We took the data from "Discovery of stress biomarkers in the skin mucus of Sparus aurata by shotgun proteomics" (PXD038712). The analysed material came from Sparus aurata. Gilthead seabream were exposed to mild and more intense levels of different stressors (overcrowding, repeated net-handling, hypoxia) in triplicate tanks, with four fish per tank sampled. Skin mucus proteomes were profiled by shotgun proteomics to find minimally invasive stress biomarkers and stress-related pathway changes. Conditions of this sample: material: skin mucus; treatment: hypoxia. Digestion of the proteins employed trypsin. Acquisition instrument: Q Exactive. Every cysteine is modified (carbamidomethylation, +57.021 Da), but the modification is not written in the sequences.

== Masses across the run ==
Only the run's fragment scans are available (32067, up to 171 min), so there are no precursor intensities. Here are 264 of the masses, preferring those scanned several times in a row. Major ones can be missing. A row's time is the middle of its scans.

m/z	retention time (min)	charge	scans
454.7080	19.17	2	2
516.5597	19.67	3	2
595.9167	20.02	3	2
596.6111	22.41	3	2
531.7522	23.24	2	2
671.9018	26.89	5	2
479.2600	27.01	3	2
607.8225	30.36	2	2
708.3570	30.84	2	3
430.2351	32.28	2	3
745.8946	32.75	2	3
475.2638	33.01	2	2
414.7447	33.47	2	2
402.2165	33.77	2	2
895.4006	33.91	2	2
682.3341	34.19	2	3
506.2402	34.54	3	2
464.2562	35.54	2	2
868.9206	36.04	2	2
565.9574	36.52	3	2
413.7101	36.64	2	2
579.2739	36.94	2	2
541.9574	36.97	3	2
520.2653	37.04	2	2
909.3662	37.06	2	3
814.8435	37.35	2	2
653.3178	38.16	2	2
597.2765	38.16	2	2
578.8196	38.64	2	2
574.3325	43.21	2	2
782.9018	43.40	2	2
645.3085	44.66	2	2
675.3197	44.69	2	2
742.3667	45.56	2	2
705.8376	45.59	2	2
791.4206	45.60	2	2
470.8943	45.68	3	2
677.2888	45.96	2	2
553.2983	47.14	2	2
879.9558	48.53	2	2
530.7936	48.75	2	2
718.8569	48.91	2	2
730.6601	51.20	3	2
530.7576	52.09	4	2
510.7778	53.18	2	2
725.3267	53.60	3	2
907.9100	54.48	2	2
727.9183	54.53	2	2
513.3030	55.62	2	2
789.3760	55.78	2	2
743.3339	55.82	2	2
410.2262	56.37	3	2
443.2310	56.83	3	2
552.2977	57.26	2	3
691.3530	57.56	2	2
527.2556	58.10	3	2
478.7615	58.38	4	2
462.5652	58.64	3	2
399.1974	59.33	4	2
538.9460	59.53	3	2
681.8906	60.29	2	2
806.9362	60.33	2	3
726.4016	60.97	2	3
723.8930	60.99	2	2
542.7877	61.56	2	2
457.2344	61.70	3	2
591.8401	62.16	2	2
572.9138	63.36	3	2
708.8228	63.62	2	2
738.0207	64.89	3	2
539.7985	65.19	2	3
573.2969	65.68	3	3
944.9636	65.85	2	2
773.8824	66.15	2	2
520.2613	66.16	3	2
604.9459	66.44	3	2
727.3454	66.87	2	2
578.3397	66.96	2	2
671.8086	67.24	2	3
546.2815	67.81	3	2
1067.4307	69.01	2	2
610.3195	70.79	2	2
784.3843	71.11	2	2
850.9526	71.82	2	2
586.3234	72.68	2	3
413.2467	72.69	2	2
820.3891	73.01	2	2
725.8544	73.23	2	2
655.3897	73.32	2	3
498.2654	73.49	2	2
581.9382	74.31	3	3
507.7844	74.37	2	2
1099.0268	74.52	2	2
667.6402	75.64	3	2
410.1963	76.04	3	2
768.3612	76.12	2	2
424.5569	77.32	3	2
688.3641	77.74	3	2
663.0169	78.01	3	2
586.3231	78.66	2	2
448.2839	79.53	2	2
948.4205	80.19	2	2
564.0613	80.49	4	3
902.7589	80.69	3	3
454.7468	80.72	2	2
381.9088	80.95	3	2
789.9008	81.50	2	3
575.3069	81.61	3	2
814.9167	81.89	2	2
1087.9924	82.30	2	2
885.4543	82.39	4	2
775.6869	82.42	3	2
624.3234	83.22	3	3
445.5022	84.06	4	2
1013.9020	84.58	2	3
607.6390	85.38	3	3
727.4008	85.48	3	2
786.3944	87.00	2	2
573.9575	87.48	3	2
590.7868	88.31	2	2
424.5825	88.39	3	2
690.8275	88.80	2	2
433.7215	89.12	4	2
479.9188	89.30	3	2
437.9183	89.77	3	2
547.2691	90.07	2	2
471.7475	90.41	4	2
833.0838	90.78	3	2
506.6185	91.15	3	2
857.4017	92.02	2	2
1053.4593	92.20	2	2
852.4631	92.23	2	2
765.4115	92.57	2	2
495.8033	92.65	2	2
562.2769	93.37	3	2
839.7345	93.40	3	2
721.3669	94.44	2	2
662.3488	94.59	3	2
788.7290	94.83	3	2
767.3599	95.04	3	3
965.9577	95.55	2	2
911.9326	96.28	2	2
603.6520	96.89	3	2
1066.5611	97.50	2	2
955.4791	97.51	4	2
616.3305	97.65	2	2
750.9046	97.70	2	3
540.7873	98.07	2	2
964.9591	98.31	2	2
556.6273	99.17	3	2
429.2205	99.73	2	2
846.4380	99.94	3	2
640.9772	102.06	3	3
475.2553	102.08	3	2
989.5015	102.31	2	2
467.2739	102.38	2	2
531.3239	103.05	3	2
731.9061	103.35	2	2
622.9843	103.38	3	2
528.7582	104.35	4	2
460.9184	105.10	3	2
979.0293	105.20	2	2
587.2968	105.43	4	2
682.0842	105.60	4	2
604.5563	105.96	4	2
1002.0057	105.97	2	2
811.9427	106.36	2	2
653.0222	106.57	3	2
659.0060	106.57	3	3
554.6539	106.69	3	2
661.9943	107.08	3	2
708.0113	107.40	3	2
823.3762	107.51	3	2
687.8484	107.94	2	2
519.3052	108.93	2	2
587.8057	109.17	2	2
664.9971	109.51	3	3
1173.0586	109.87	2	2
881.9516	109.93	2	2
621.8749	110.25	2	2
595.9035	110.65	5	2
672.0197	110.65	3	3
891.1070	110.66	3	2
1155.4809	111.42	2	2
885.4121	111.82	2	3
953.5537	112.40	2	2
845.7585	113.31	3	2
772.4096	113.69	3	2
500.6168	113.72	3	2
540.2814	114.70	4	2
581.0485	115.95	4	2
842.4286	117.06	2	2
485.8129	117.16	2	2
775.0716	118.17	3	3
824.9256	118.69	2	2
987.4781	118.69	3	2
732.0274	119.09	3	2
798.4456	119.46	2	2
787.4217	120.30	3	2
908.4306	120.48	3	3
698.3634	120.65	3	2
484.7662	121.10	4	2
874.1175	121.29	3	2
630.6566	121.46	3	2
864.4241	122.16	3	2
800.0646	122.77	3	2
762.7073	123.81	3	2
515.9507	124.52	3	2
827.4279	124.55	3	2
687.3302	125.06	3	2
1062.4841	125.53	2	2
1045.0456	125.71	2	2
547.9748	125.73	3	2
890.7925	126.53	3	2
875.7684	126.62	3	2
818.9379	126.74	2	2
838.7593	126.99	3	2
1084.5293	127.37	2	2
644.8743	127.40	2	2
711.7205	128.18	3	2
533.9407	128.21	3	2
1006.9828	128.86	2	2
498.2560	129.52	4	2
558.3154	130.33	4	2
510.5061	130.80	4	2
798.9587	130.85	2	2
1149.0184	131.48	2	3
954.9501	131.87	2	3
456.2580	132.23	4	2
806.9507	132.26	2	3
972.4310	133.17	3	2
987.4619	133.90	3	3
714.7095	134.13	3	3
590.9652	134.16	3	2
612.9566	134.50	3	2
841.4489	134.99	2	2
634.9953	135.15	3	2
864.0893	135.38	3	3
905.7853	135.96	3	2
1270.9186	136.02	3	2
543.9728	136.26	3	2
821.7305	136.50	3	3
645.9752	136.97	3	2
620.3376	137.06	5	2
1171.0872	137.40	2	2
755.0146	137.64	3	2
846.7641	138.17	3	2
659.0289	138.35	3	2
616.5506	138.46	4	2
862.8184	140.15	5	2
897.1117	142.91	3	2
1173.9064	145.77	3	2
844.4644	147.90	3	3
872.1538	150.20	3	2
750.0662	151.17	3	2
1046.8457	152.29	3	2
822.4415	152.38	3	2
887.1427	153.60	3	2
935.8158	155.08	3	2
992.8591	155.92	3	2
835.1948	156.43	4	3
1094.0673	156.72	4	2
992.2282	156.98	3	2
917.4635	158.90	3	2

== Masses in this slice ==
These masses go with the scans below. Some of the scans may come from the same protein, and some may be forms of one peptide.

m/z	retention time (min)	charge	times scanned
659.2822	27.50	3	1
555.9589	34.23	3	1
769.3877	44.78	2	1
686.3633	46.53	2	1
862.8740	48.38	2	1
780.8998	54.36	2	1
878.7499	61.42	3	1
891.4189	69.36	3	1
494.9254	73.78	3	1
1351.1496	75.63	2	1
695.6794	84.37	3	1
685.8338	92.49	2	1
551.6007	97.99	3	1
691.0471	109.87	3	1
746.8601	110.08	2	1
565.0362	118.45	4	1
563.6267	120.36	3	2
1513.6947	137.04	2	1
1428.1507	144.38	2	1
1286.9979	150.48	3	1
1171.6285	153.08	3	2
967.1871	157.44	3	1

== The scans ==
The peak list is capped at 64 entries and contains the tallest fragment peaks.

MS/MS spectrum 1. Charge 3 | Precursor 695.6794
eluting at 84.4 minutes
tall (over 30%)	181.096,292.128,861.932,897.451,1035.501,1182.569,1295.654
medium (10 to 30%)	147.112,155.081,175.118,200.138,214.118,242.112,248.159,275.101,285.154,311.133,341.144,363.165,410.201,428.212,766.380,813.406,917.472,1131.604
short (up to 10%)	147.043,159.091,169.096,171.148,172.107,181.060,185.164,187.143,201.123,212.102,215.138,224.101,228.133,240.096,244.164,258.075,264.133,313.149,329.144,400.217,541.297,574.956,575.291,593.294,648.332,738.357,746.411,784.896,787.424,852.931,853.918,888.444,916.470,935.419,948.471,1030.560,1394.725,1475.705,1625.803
Top hit: YQAPGSSVLFSSNLRDDTK
Conf.: 99%
Protein: Family with sequence similarity 83 member Hb (fam83hb, A0A671UF93)
Identified fragments:
- y1, 147.112
- internal PG, 155.081
- internal AP, 169.096
- internal NL-CO, 200.138
- internal PGS-H2O, 224.101
- internal NL, 228.133
- internal PGS, 242.112
- y2, 248.159
- a2, 264.133
- b2-NH3, 275.101
- b2, 292.128
- internal APGS, 313.149
- internal PGSS, 329.144
- b3, 363.165
- internal PGSSV, 428.212
- internal PGSSVL, 541.297
- y16(3+), 574.956
- y16(3+) M+1, 575.291
- y11(2+), 648.332
- y14(2+), 784.896
- y15(2+), 813.406
- y17-H2O(2+), 888.444
- y17(2+), 897.451
- y8, 948.471
- y9, 1035.501
- y10, 1182.569
- y11, 1295.654
- y12, 1394.725
- y15, 1625.803

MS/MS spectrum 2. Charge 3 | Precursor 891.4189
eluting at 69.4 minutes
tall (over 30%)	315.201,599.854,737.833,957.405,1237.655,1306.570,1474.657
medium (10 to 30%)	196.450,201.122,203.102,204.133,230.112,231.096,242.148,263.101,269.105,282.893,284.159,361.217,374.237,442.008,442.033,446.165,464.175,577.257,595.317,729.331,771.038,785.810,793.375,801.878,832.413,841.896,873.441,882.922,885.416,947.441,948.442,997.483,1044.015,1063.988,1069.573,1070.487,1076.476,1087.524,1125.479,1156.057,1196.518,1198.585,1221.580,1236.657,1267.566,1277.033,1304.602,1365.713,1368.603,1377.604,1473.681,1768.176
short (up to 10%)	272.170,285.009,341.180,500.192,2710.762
Top hit: TEMHSSNLGLKPATEEDENLDSVR
Conf.: 99%
Protein: Family with sequence similarity 83 member Hb (fam83hb, A0A671UF93)
Identified fragments:
- a2, 203.102
- y4-NH3(2+), 230.112
- b2, 231.096
- internal MH, 269.105
- y3, 361.217
- y13(2+), 737.833
- y21(3+), 771.038
- y14-NH3(2+), 793.375
- y14(2+), 801.878
- y7, 832.413
- parent-H2O(3+), 885.416
- y8, 947.441
- y8 M+1, 948.442
- b9, 957.405
- y19(2+), 1044.015
- b10, 1070.487
- y9, 1076.476
- y20(2+), 1087.524
- y21(2+), 1156.057
- b11, 1198.585
- y22(2+), 1221.580
- y11, 1306.570
- y12, 1377.604
- y13, 1474.657

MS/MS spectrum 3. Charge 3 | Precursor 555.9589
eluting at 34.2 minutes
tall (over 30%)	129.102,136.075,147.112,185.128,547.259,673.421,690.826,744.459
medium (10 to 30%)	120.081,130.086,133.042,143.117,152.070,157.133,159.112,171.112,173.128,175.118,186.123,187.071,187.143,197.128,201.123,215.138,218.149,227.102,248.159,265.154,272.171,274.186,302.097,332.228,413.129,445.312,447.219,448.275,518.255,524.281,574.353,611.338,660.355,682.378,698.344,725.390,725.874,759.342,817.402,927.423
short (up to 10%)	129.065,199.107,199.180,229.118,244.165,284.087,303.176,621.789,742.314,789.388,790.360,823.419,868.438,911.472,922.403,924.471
Top hit: KIENCNYAVELGKK
Conf.: 99%
Protein: Plastin-3 (LOC115568982, A0A671WPF7)
Identified fragments:
- y1-H2O, 129.102
- y1-NH3, 130.086
- Imm-C(cam), 133.042
- Imm-Y, 136.075
- y1, 147.112
- y3, 332.228
- y4, 445.312
- y5, 574.353
- y6, 673.421
- b6-NH3, 742.314
- y7, 744.459
- b6, 759.342
- b7, 922.403

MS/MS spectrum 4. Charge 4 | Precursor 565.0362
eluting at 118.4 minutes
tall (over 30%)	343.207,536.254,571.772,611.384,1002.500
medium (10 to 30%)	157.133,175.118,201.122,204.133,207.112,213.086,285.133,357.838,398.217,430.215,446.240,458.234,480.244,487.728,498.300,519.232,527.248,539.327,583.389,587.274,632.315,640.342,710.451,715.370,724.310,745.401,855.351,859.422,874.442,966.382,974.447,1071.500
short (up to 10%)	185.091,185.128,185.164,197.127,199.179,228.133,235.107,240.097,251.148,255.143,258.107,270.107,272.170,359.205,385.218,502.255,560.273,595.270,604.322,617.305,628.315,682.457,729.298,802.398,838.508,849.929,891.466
Top hit: AYFHLLEQIAPDGSKEDAPR
Conf.: 99%
Protein: Plastin-3 (LOC115568982, A0A671WPF7)
Identified fragments:
- internal IA-CO, 157.133
- y1, 175.118
- internal PD-CO, 185.091
- internal IA, 185.128
- a2, 207.112
- internal PD, 213.086
- b2, 235.107
- internal EQ-H2O, 240.097
- internal HL, 251.148
- y2-NH3, 255.143
- internal EQ, 258.107
- internal PDG, 270.107
- y2, 272.170
- y5-H2O(2+), 285.133
- y3, 343.207
- y10(3+), 357.838
- internal FHL, 398.217
- y8(2+), 430.215
- y4, 458.234
- y9(2+), 487.728
- b4, 519.232
- y10-H2O(2+), 527.248
- y10(2+), 536.254
- y11(2+), 571.772
- y5, 587.274
- a5, 604.322
- y12(2+), 628.315
- b5, 632.315
- y6, 715.370
- b6, 745.401
- y7, 802.398
- y8, 859.422
- b7, 874.442
- y9, 974.447
- b8, 1002.500
- y10, 1071.500
Probably mixed in: RVELLVQMEDFEGK, 3+, precursor 564.96. Ions: y2 204.133, b3 385.218, y4 480.244, b4 498.300, y5 595.270, b5 611.384, b6 710.451, y6 724.310, b7 838.508, y7 855.351

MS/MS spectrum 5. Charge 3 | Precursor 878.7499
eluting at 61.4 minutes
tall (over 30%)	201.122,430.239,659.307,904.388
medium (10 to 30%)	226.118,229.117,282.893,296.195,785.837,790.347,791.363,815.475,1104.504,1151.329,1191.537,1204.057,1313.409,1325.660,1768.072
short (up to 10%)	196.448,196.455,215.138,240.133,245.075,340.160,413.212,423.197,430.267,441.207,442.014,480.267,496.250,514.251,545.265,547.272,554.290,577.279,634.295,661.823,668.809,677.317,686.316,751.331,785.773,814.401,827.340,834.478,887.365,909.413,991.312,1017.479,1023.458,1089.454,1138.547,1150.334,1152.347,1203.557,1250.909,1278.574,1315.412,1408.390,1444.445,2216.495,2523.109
Top hit: VEPQNTIKDETTSSSLNMNDPASR
Conf.: 90%
Protein: Family with sequence similarity 83 member Hb (fam83hb, A0A671UF93)
Identified fragments:
- a2, 201.122
- internal TI, 215.138
- internal PQ, 226.118
- b2, 229.117
- internal DE, 245.075
- internal PQN, 340.160
- y4-NH3, 413.212
- y4, 430.239
- internal PQNT, 441.207
- y5, 545.265
- internal PQNTI, 554.290
- y6, 659.307
- y7, 790.347
- y8-NH3, 887.365
- y8, 904.388
- y9, 1017.479
- y10, 1104.504
- y11, 1191.537
- y22(2+), 1203.557
- y22(2+) M+1, 1204.057
- y12, 1278.574

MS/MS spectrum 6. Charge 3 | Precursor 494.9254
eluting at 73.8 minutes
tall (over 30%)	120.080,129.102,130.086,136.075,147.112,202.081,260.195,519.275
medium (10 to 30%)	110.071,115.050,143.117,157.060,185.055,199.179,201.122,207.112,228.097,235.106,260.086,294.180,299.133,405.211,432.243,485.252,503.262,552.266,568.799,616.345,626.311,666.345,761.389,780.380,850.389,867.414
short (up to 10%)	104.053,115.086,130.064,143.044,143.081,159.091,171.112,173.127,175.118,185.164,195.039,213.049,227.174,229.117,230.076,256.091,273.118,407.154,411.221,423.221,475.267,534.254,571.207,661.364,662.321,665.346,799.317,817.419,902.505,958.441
Top hit: KVGMSISNFSGDIK
Conf.: 99%
Protein: Plastin-3 (LOC115568982, A0A671WPF7)
Identified fragments:
- Imm-M, 104.053
- Imm-F, 120.080
- y1-H2O, 129.102
- y1-NH3, 130.086
- y1, 147.112
- internal SGD, 260.086
- y2, 260.195
- internal FSGD, 407.154
- y4, 432.243
- a5, 475.267
- b5-H2O, 485.252
- b5, 503.262
- y5, 519.275
- b6, 616.345
- y6, 666.345
- y7, 780.380
- b8, 817.419
- y8-NH3, 850.389
- y8, 867.414

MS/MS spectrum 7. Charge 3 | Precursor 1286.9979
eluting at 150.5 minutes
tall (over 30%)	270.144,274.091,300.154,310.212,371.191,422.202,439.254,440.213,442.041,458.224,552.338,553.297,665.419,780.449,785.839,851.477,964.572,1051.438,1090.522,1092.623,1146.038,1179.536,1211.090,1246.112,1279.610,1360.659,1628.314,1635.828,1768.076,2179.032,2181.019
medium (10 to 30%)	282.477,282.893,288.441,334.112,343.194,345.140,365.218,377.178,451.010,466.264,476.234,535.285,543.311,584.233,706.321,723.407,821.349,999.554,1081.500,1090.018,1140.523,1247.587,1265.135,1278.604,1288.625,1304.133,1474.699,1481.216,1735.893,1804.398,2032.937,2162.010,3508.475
Top hit: SISTSIPVLELIDALQPNSVNFELVKTEDLSDEDK
Conf.: 90%
Protein: Plastin-3 (LOC115568982, A0A671WPF7)
Identified fragments:
- b3-H2O, 270.144
- internal IDA, 300.154
- internal IPV, 310.212
- b4-H2O, 371.191
- internal PVLE, 439.254
- b5-H2O, 458.224
- b5, 476.234
- internal PVLEL, 552.338
- internal PVLELI, 665.419
- y6, 706.321
- y7, 821.349
- y9, 1051.438
- y19-NH3(2+), 1081.500
- y19(2+), 1090.018
- y10, 1179.536
- y22(2+), 1246.112
- y11, 1278.604
- y11 M+1, 1279.610
- y26(2+), 1481.216
- y29(2+), 1635.828
- y31(2+), 1735.893
- y19-NH3, 2162.010
- y19, 2179.032

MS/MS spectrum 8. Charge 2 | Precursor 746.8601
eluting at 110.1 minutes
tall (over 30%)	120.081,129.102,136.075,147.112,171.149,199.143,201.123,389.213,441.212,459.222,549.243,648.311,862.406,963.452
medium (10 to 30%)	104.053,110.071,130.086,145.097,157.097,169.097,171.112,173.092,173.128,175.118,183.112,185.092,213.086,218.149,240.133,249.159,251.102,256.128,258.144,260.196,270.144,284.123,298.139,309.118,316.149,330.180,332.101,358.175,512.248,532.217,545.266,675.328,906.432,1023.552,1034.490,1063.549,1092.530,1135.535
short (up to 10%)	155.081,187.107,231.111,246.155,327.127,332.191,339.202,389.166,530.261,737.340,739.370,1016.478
Top hit: [Gln->pyro-Glu]-QFVTATDVVCGNAK
Conf.: 99%
Protein: Plastin-3 (LOC115568982, A0A671WPF7)
Identified fragments:
- Imm-F, 120.081
- y1-H2O, 129.102
- y1-NH3, 130.086
- internal TA-CO, 145.097
- y1, 147.112
- internal TA-H2O, 155.081
- internal VV-CO, 171.149
- internal TA, 173.092
- internal VV, 199.143
- y2-NH3, 201.123
- y2, 218.149
- a2, 231.111
- internal TDV-H2O, 298.139
- internal TDV, 316.149
- a3, 330.180
- internal CGN, 332.101
- y3, 332.191
- b3, 358.175
- internal TATD, 389.166
- y4, 389.213
- b4-H2O, 441.212
- b4, 459.222
- b5-H2O, 512.248
- b5, 530.261
- y5-NH3, 532.217
- y5, 549.243
- y6, 648.311
- y8, 862.406
- y9, 963.452
- y10-H2O, 1016.478
- y10, 1034.490
- y11, 1135.535

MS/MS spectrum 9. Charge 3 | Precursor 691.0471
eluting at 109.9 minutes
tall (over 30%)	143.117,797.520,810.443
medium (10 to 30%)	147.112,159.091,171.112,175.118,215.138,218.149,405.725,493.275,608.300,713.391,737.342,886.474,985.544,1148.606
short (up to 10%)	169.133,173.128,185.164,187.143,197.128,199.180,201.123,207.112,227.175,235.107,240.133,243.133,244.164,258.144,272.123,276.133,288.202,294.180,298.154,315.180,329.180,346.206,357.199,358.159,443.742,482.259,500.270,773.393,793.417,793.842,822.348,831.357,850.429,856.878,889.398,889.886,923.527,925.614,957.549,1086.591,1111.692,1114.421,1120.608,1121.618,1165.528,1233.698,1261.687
Top hit: EYRQPVLVYIPPQAELR
Conf.: 99%
Protein: acetyl-CoA carboxylase (ACACA, A0A671USZ3)
Identified fragments:
- y1, 175.118
- y2, 288.202
- y6(2+), 357.199
- y7(2+), 405.725
- b7(2+), 443.742
- b8(2+), 493.275
- y6, 713.391
- b6, 773.393
- y7-NH3, 793.417
- y7, 810.443
- b7, 886.474
- y8, 923.527
- a8, 957.549
- b8, 985.544
- y9, 1086.591
- a9, 1120.608
- a9 M+1, 1121.618
- b9, 1148.606
- a10, 1233.698
- b10, 1261.687
Probably mixed in: AVEEKIEWMESHQDAELEDFQAK, 4+, precursor 691.32. Ions: y1 147.112, b2 171.112, y2 218.149, y3 346.206, y5 608.300, y6 737.342, y7 850.429, y10 1165.528

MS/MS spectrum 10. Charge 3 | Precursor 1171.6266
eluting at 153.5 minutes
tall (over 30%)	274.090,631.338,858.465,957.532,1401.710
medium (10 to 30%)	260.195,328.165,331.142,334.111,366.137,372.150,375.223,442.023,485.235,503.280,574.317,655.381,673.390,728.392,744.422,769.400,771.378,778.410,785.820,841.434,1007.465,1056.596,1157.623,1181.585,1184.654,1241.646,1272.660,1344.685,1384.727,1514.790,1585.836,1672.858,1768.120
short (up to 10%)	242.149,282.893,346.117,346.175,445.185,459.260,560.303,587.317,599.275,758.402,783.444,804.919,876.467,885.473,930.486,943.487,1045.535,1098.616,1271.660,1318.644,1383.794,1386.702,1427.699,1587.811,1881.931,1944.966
Top hit: LTPFTIQENLNLALNSASAIGCQVVNIGAQDLK
Conf.: 90%
Protein: Plastin-3 (LOC115568982, A0A671WPF7)
Identified fragments:
- internal IQ, 242.149
- y2, 260.195
- internal TPF-H2O, 328.165
- internal IGC, 331.142
- internal GCQ, 346.117
- internal TPF, 346.175
- internal QEN, 372.150
- y3, 375.223
- internal GCQV, 445.185
- b4, 459.260
- internal IQEN, 485.235
- y4, 503.280
- b5, 560.303
- y5, 574.317
- internal PFTIQ, 587.317
- y6, 631.338
- b6-H2O, 655.381
- b6, 673.390
- y7, 744.422
- b7-H2O, 783.444
- y8-NH3, 841.434
- y8, 858.465
- b8, 930.486
- y9, 957.532
- y10, 1056.596
- b10, 1157.623
- y11, 1184.654
- b11, 1271.660
- b11 M+1, 1272.660
- y12, 1344.685
- b12, 1384.727
- y13, 1401.710
- y14, 1514.790
- y15, 1585.836
- y16, 1672.858
- y19, 1944.966

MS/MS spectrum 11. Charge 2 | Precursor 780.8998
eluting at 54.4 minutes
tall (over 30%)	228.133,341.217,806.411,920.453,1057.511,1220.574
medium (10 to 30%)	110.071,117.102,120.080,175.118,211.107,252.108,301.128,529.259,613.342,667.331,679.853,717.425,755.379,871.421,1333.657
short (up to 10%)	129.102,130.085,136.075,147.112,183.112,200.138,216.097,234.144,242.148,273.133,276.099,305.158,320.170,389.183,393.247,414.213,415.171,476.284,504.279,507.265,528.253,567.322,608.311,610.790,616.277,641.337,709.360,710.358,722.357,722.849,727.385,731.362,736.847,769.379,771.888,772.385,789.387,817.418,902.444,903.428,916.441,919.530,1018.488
Top hit: VQIYHNPTTNAFR
Conf.: 99%
Protein: Vasodilator-stimulated phosphoprotein (vaspb, A0A671V2Q8)
Identified fragments:
- Imm-H, 110.071
- Imm-F, 120.080
- Imm-Y, 136.075
- y1, 175.118
- a2, 200.138
- b2-NH3, 211.107
- internal TN, 216.097
- b2, 228.133
- internal QI, 242.148
- internal HN, 252.108
- internal YH-CO, 273.133
- internal YH, 301.128
- y2-NH3, 305.158
- b3, 341.217
- internal IYH, 414.213
- internal YHN, 415.171
- a4, 476.284
- b4, 504.279
- y4, 507.265
- internal IYHN, 528.253
- y9(2+), 529.259
- y5, 608.311
- y10(2+), 610.790
- a5, 613.342
- b5, 641.337
- y11(2+), 667.331
- y6, 709.360
- y12-H2O(2+), 722.357
- y12-NH3(2+), 722.849
- a6, 727.385
- y12(2+), 731.362
- b6, 755.379
- parent-H2O(2+), 771.888
- parent-NH3(2+), 772.385
- y7-NH3, 789.387
- y7, 806.411
- y8-H2O, 902.444
- y8-NH3, 903.428
- y8, 920.453
- y9, 1057.511
- y10, 1220.574
- y11, 1333.657

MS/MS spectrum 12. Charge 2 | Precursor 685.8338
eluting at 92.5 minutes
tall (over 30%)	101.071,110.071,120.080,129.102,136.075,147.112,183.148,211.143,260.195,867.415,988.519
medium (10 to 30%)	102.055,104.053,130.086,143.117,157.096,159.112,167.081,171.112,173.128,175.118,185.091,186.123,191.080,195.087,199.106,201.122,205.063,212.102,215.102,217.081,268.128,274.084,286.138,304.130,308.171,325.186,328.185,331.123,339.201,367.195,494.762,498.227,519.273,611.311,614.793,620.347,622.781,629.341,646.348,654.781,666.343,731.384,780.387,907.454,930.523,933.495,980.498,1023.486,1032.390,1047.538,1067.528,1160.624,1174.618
Compared with scan 6, the neutral mass is about 112.10 Da lighter. Shared peaks include scan 6's y1, y2, y5, y6, y7 and y8.
Top hit: VGM[Oxidation]SISNFSGDIK
Conf.: 99%
Protein: Plastin-3 (LOC115568982, A0A671WPF7)
Identified fragments:
- Imm-M, 104.053
- Imm-F, 120.080
- a2, 129.102
- y1-NH3, 130.086
- y1, 147.112
- b2, 157.096
- y2, 260.195
- internal GDI, 286.138
- b3, 304.130
- y5, 519.273
- y6, 666.343
- y7, 780.387
- y8, 867.415
- y9, 980.498
- y10, 1067.528

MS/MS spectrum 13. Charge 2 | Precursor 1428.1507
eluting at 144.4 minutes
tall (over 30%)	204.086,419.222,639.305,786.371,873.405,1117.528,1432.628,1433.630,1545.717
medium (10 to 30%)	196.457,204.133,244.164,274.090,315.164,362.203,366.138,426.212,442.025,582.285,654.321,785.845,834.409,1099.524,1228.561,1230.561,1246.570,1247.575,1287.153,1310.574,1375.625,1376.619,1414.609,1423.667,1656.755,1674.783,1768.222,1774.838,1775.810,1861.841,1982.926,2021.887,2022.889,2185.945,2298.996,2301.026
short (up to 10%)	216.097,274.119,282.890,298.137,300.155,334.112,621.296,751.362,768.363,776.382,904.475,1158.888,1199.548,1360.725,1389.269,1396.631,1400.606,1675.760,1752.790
Top hit: IGWSLNYCSTQLGEEPFSFGYGGTGK
Conf.: 99%
Protein: Heterogeneous nuclear ribonucleoprotein U like 1 (HNRNPUL1, A0A671XLI7)
Identified fragments:
- y2, 204.133
- internal GGT, 216.097
- internal WS, 274.119
- internal LGE, 300.155
- internal SLN, 315.164
- y4, 362.203
- y5, 419.222
- b4-H2O, 426.212
- y6, 582.285
- y7-H2O, 621.296
- y7, 639.305
- b6-NH3, 654.321
- y8-H2O, 768.363
- y8, 786.371
- b7, 834.409
- y9, 873.405
- y11-H2O, 1099.524
- y11, 1117.528
- y12-H2O, 1228.561
- y12, 1246.570
- b11, 1310.574
- y13, 1375.625
- y13 M+1, 1376.619
- y14-H2O, 1414.609
- b12, 1423.667
- y14, 1432.628
- y14 M+1, 1433.630
- y15, 1545.717
- y16-NH3, 1656.755
- y17, 1774.838
- y18, 1861.841
- y19, 2021.887
- y19 M+1, 2022.889
- y21, 2298.996

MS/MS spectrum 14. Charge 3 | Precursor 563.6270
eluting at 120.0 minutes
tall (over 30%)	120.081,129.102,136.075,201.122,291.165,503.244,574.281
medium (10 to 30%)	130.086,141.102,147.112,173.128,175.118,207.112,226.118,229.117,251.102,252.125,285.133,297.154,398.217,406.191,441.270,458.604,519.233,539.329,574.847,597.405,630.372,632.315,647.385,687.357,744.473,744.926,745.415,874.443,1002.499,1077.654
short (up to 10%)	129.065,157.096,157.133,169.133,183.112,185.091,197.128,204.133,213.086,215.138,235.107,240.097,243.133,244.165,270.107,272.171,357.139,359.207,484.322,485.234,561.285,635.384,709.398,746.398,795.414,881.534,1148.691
Compared with scan 4, this peptide measures about 568.26 Da lighter. Shared peaks include that scan's b2, b4, b5, b7 and b8. Shifted by that mass, divided by the ion's charge: that scan's y6 to 147.112 (y1 here), y8 to 291.165 (y3 here), y9 to 406.191 (y4 here), y10 to 503.244 (y5 here), y10(2+) to 252.125 (y5(2+) here).
Top hit: AYFHLLEQIAPDGSK
Conf.: 99%
Protein: Plastin-3 (LOC115568982, A0A671WPF7)
Identified fragments:
- Imm-F, 120.081
- y1-H2O, 129.102
- y1-NH3, 130.086
- Imm-Y, 136.075
- y1, 147.112
- internal PD-CO, 185.091
- a2, 207.112
- internal PD, 213.086
- internal LE-CO, 215.138
- b2, 235.107
- internal LE, 243.133
- y5(2+), 252.125
- internal PDG, 270.107
- internal FH, 285.133
- y3, 291.165
- internal PDGS, 357.139
- internal FHL, 398.217
- y4, 406.191
- y5-H2O, 485.234
- y5, 503.244
- b4, 519.233
- y6, 574.281
- b5, 632.315
- y7, 687.357
- b7, 874.443
- b8, 1002.499
Probably mixed in: DISPQAPVHFLVIPR, 3+, precursor 563.65. Ions: y1 175.118, b2 229.117, y2 272.171, y4 484.322, y5 597.405, y6 744.473, y7 881.534, y9 1077.654, y10 1148.691

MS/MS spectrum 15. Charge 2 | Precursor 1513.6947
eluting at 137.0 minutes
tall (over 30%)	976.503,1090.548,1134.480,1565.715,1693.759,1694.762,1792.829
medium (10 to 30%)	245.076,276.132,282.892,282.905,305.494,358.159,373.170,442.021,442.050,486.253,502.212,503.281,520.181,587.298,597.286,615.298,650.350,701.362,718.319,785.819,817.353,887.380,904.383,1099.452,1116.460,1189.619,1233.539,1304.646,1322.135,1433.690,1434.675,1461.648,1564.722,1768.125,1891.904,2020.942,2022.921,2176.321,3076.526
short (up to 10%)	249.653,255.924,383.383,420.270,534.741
Top hit: TGVDELSDSTEVVEMEDVNPTQFQVEK picked at isotope +1
Conf.: 90%
Protein: dipeptidyl-peptidase IV (DPP9, A0A671VDL2)
Identified fragments:
- internal DE, 245.076
- internal QF, 276.132
- internal DEL, 358.159
- b4, 373.170
- y4-NH3, 486.253
- b5, 502.212
- y4, 503.281
- a6, 587.298
- b6-H2O, 597.286
- b6, 615.298
- y5, 650.350
- internal PTQFQV, 701.362
- b8, 817.353
- b9, 904.383
- y8, 976.503
- y9, 1090.548
- b11-H2O, 1116.460
- b11, 1134.480
- y10, 1189.619
- b12, 1233.539
- y11, 1304.646
- y12, 1433.690
- b14, 1461.648
- y13, 1564.722
- y13 M+1, 1565.715
- y14, 1693.759
- y14 M+1, 1694.762
- y15, 1792.829
- y16, 1891.904
- y17, 2020.942

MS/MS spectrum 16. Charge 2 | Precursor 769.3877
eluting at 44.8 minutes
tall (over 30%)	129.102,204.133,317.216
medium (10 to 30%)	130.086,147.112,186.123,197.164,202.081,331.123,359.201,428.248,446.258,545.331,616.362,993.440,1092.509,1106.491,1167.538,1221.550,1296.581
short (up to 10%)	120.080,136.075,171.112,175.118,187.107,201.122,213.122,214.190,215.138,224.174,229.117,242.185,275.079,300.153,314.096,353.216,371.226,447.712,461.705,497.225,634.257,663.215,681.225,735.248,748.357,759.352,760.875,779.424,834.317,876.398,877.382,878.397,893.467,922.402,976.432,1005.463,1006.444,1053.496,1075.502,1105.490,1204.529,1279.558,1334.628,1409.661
Relative to scan 3, this peptide measures about 128.09 Da lighter. The peaks in common include scan 3's b7 and y1. Moved by the same mass: that scan's y3 to 204.133 (y2 here), y4 to 317.216 (y3 here), y5 to 446.258 (y4 here), y6 to 545.331 (y5 here), y7 to 616.362 (y6 here).
Top hit: KIENCNYAVELGK
Conf.: 99%
Protein: Plastin-3 (LOC115568982, A0A671WPF7)
Identified fragments:
- y1-H2O, 129.102
- y1-NH3, 130.086
- Imm-Y, 136.075
- y1, 147.112
- internal AV, 171.112
- y2-H2O, 186.123
- y2-NH3, 187.107
- internal VE-CO, 201.122
- y2, 204.133
- a2, 214.190
- b2-H2O, 224.174
- internal VE, 229.117
- b2, 242.185
- internal NC, 275.079
- internal AVE, 300.153
- y3, 317.216
- b3-H2O, 353.216
- b3, 371.226
- y4-H2O, 428.248
- y4, 446.258
- b7(2+), 461.705
- b8(2+), 497.225
- y5, 545.331
- y6, 616.362
- parent-NH3(2+), 760.875
- y7, 779.424
- y8, 893.467
- b7, 922.402
- b8, 993.440
- y9, 1053.496
- b9, 1092.509
- y10, 1167.538
- b10-NH3, 1204.529
- b10, 1221.550
- y11-NH3, 1279.558
- y11, 1296.581
- b11, 1334.628
- y12, 1409.661
Probably mixed in: SNEVTQEICDPSR, 2+, precursor 767.84. Ions: y1 175.118, b2 202.081, b3 331.123, y3 359.201, y5 634.257, y9 1105.490

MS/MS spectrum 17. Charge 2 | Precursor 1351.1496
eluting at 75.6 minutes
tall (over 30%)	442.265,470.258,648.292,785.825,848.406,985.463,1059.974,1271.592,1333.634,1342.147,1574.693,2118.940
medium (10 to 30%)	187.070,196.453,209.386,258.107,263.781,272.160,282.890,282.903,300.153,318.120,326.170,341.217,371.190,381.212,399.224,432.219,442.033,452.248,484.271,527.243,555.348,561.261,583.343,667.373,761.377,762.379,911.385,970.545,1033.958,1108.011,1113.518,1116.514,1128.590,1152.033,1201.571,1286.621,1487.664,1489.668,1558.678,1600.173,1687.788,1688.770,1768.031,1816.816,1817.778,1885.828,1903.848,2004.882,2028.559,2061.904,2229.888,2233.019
Top hit: EGIVAIGGTSEISSEGTQHSISEQER
Conf.: 99%
Protein: Plastin-3 (LOC115568982, A0A671WPF7)
Identified fragments:
- b2, 187.070
- internal EQ, 258.107
- a3, 272.160
- b3, 300.153
- internal GIVA, 341.217
- b4-H2O, 381.212
- b4, 399.224
- y3, 432.219
- a5, 442.265
- b5-H2O, 452.248
- b5, 470.258
- a6, 555.348
- y4, 561.261
- b6, 583.343
- y5, 648.292
- y6, 761.377
- y7, 848.406
- y8, 985.463
- y20(2+), 1059.974
- y21-NH3(2+), 1108.011
- y9, 1113.518
- y21(2+), 1116.514
- y22(2+), 1152.033
- y23(2+), 1201.571
- y11, 1271.592
- y25(2+), 1286.621
- parent-H2O(2+), 1342.147
- y13, 1487.664
- y14, 1574.693
- y15, 1687.788
- y16, 1816.816
- y17-H2O, 1885.828
- y17, 1903.848
- y18, 2004.882
- y19, 2061.904
- y20, 2118.940

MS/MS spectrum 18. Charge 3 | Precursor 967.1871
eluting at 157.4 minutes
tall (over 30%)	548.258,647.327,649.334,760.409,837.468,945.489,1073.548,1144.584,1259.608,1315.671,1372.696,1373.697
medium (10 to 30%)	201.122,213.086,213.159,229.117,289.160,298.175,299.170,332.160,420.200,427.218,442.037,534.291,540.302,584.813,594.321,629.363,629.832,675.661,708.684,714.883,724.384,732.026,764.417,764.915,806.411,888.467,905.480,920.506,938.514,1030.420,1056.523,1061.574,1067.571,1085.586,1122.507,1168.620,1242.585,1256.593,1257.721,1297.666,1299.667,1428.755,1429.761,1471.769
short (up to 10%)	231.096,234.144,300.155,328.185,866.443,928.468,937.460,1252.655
Top hit: SPLPSELLTFTELVLDAQGQLVQMNR
Conf.: 90%
Protein: acetyl-CoA carboxylase (ACACA, A0A671USZ3)
Identified fragments:
- internal LD-CO, 201.122
- internal TE-H2O, 213.086
- internal LV, 213.159
- internal LD, 229.117
- internal TE, 231.096
- y2, 289.160
- b3, 298.175
- internal GQL, 299.170
- internal LDA, 300.155
- internal VLD, 328.185
- y3, 420.200
- internal LPSE, 427.218
- internal PSELL, 540.302
- y4, 548.258
- y5, 647.327
- b7, 724.384
- y6, 760.409
- b8, 837.468
- y7, 888.467
- b9-H2O, 920.506
- y8-NH3, 928.468
- b9, 938.514
- y8, 945.489
- y9-NH3, 1056.523
- b10-H2O, 1067.571
- y9, 1073.548
- b10, 1085.586
- y10, 1144.584
- b11-H2O, 1168.620
- y11-NH3, 1242.585
- y11, 1259.608
- b12-H2O, 1297.666
- b12, 1315.671
- y12, 1372.696
- y12 M+1, 1373.697
- b13, 1428.755
- b13 M+1, 1429.761
- y13, 1471.769

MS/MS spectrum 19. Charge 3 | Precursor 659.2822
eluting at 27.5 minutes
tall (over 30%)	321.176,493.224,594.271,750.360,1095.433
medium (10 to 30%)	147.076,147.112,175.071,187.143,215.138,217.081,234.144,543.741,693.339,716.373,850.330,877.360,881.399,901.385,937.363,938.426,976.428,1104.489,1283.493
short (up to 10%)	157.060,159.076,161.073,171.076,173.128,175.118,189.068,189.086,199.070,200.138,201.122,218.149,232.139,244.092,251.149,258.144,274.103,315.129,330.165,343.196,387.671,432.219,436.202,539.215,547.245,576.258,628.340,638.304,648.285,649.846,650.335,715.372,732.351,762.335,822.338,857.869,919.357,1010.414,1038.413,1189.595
Top hit: SSSEDRGMSTGMGVTGDSSK
Conf.: 99%
Protein: Family with sequence similarity 83 member Hb (fam83hb, A0A671UF93)
Identified fragments:
- a2, 147.076
- y1, 147.112
- b2-H2O, 157.060
- internal TG, 159.076
- internal GM-CO, 161.073
- internal ST-H2O, 171.076
- internal VT-CO, 173.128
- b2, 175.071
- internal GM, 189.068
- internal ST, 189.086
- internal SE-H2O, 199.070
- internal VT, 201.122
- internal SE, 217.081
- y2, 234.144
- b3-H2O, 244.092
- internal GVT, 258.144
- internal TGD, 274.103
- y3, 321.176
- y4, 436.202
- y5, 493.224
- b11-H2O(2+), 539.215
- y6-H2O, 576.258
- y6, 594.271
- y7, 693.339
- y8-H2O, 732.351
- y8, 750.360
- a8, 822.338
- b8, 850.330
- y17(2+), 857.869
- y9, 881.399
- y18(2+), 901.385
- b9-H2O, 919.357
- b9, 937.363
- y10, 938.426
- a10, 1010.414
- b10, 1038.413
- b11, 1095.433
- b13, 1283.493
Probably mixed in: TIQVDNTDAEGR, 2+, precursor 659.81. Ions: y1 175.118, b2 215.138, y2 232.139, b3 343.196, y4 432.219, y5 547.245, y7 762.335, y8 877.360, y9 976.428, y10 1104.489

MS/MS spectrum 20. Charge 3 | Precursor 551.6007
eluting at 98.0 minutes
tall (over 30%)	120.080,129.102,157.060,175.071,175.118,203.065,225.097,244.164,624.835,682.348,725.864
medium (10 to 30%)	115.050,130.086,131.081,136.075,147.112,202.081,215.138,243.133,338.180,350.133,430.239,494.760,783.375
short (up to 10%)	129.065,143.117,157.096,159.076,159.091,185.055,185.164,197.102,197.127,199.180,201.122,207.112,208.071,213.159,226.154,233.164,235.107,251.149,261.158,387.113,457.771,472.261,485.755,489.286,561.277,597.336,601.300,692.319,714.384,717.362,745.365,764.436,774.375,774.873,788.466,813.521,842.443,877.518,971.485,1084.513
Top hit: SDSDFLEQLESARR
Conf.: 99%
Protein: Methylcrotonoyl-CoA carboxylase subunit alpha, mitochondrial (MCCC1, A0A671UIY4)
Identified fragments:
- Imm-F, 120.080
- internal SA-CO, 131.081
- internal SA, 159.076
- a2, 175.071
- y1, 175.118
- b2-H2O, 185.055
- b2, 203.065
- internal LE-CO, 215.138
- internal FL-CO, 233.164
- internal LE, 243.133
- internal FL, 261.158
- internal SDF, 350.133
- b4-H2O, 387.113
- y7(2+), 430.239
- y4-NH3, 472.261
- y8-H2O(2+), 485.755
- y4, 489.286
- y8(2+), 494.760
- y5-NH3, 601.300
- y10(2+), 624.835
- y11(2+), 682.348
- y6-NH3, 714.384
- y12(2+), 725.864
- y13-H2O(2+), 774.375
- y13-H2O(2+) M+1, 774.873
- y13(2+), 783.375
- y7-NH3, 842.443
- y8-NH3, 971.485
Probably mixed in: SHILM[Oxidation]FLPK, 2+, precursor 551.31. Ions: y1 147.112, b2 225.097, y2 244.164, b3 338.180, b6 745.365, y6 764.436, y7 877.518

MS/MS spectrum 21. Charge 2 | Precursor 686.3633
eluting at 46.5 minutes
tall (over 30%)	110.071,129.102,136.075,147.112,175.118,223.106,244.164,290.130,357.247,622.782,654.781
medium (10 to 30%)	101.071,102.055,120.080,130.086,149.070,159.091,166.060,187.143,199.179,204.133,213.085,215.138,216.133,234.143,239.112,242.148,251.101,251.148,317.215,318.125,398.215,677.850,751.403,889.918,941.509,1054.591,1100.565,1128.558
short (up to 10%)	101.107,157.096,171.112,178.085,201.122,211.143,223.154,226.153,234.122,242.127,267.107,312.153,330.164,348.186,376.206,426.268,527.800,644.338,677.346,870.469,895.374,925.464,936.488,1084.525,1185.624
Top hit: WMIAGRPSQTPK
Conf.: 99%
Protein: acetyl-CoA carboxylase (ACACA, A0A671USZ3)
Identified fragments:
- Imm-Q, 101.071
- Imm-K, 101.107
- y1-H2O, 129.102
- y1-NH3, 130.086
- y1, 147.112
- Imm-W, 159.091
- y2-H2O, 226.153
- internal IAG, 242.148
- y2, 244.164
- a2, 290.130
- b2, 318.125
- internal GRPS, 398.215
- y10(2+), 527.800
- parent-NH3(2+), 677.850
- y8, 870.469
- y9, 941.509
- y10, 1054.591
- a10, 1100.565
- b10, 1128.558
- y11, 1185.624

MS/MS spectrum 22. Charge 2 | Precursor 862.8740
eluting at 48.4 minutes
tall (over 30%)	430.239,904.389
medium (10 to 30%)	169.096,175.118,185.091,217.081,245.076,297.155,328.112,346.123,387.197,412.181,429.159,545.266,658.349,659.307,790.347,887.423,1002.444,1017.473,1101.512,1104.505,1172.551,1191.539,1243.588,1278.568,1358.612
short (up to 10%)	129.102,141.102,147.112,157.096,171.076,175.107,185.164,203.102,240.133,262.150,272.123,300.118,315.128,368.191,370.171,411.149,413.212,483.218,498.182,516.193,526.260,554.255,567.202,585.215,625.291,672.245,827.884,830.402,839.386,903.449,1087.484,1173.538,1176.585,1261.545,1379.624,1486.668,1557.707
Compared with scan 5, the neutral mass is about 909.49 Da lighter. Shared peaks include that scan's y5, y6, y7, y8, y9, y10, y11 and y12.
Top hit: DETTSSSLNMNDPASR
Conf.: 99%
Protein: Family with sequence similarity 83 member Hb (fam83hb, A0A671UF93)
Identified fragments:
- internal PA-CO, 141.102
- internal PA, 169.096
- internal TT-CO, 175.107
- y1, 175.118
- internal TT-H2O, 185.091
- internal TT, 203.102
- a2, 217.081
- b2, 245.076
- y2, 262.150
- b3-H2O, 328.112
- b3, 346.123
- y4-NH3, 413.212
- b4-H2O, 429.159
- y4, 430.239
- b5-H2O, 516.193
- y5, 545.266
- y6, 659.307
- y7, 790.347
- y8, 904.389
- y9, 1017.473
- y10-NH3, 1087.484
- y10, 1104.505
- y11, 1191.539
- y12-NH3, 1261.545
- y12, 1278.568
- y13, 1379.624

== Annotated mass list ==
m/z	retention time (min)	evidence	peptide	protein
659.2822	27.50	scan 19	SSSEDRGMSTGMGVTGDSSK	fam83hb
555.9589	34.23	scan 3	KIENCNYAVELGKK	Plastin-3 (A0A671WPF7)
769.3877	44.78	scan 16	KIENCNYAVELGK	Plastin-3 (A0A671WPF7)
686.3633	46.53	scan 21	WMIAGRPSQTPK	ACACA
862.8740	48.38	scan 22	DETTSSSLNMNDPASR	fam83hb
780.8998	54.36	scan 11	VQIYHNPTTNAFR	vaspb
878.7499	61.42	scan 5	VEPQNTIKDETTSSSLNMNDPASR	fam83hb
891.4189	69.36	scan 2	TEMHSSNLGLKPATEEDENLDSVR	fam83hb
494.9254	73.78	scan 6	KVGMSISNFSGDIK	Plastin-3 (A0A671WPF7)
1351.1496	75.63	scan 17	EGIVAIGGTSEISSEGTQHSISEQER	Plastin-3 (A0A671WPF7)
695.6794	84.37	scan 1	YQAPGSSVLFSSNLRDDTK	fam83hb
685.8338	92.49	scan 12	VGM[Oxidation]SISNFSGDIK	Plastin-3 (A0A671WPF7)
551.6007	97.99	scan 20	SDSDFLEQLESARR	MCCC1
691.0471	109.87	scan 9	EYRQPVLVYIPPQAELR	ACACA
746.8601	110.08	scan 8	[Gln->pyro-Glu]-QFVTATDVVCGNAK	Plastin-3 (A0A671WPF7)
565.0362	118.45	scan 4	AYFHLLEQIAPDGSKEDAPR	Plastin-3 (A0A671WPF7)
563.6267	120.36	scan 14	AYFHLLEQIAPDGSK	Plastin-3 (A0A671WPF7)
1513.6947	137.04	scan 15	TGVDELSDSTEVVEMEDVNPTQFQVEK picked at isotope +1	DPP9
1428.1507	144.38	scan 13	IGWSLNYCSTQLGEEPFSFGYGGTGK	HNRNPUL1
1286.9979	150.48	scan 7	SISTSIPVLELIDALQPNSVNFELVKTEDLSDEDK	Plastin-3 (A0A671WPF7)
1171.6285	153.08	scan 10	LTPFTIQENLNLALNSASAIGCQVVNIGAQDLK	Plastin-3 (A0A671WPF7)
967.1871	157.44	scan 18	SPLPSELLTFTELVLDAQGQLVQMNR	ACACA

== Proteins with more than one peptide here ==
- Scans 1, 2, 5, 19 and 22: 5 peptides of Family with sequence similarity 83 member Hb (fam83hb, A0A671UF93). These scans cover residues 720-743, 800-823, 1050-1069 and 1102-1120 of its 1202 residues.
- Scans 3, 4, 6, 7, 8, 10, 12, 14, 16 and 17: 10 peptides of Plastin-3 (LOC115568982, A0A671WPF7). These scans cover residues 79-104, 166-198, 261-274, 285-304, 335-348, 441-454 and 530-564 of its 612 residues.
- Scans 9, 18 and 21: 3 peptides of acetyl-CoA carboxylase (ACACA, A0A671USZ3). These scans cover residues 1602-1627, 1913-1924 and 2050-2066 of its 2324 residues.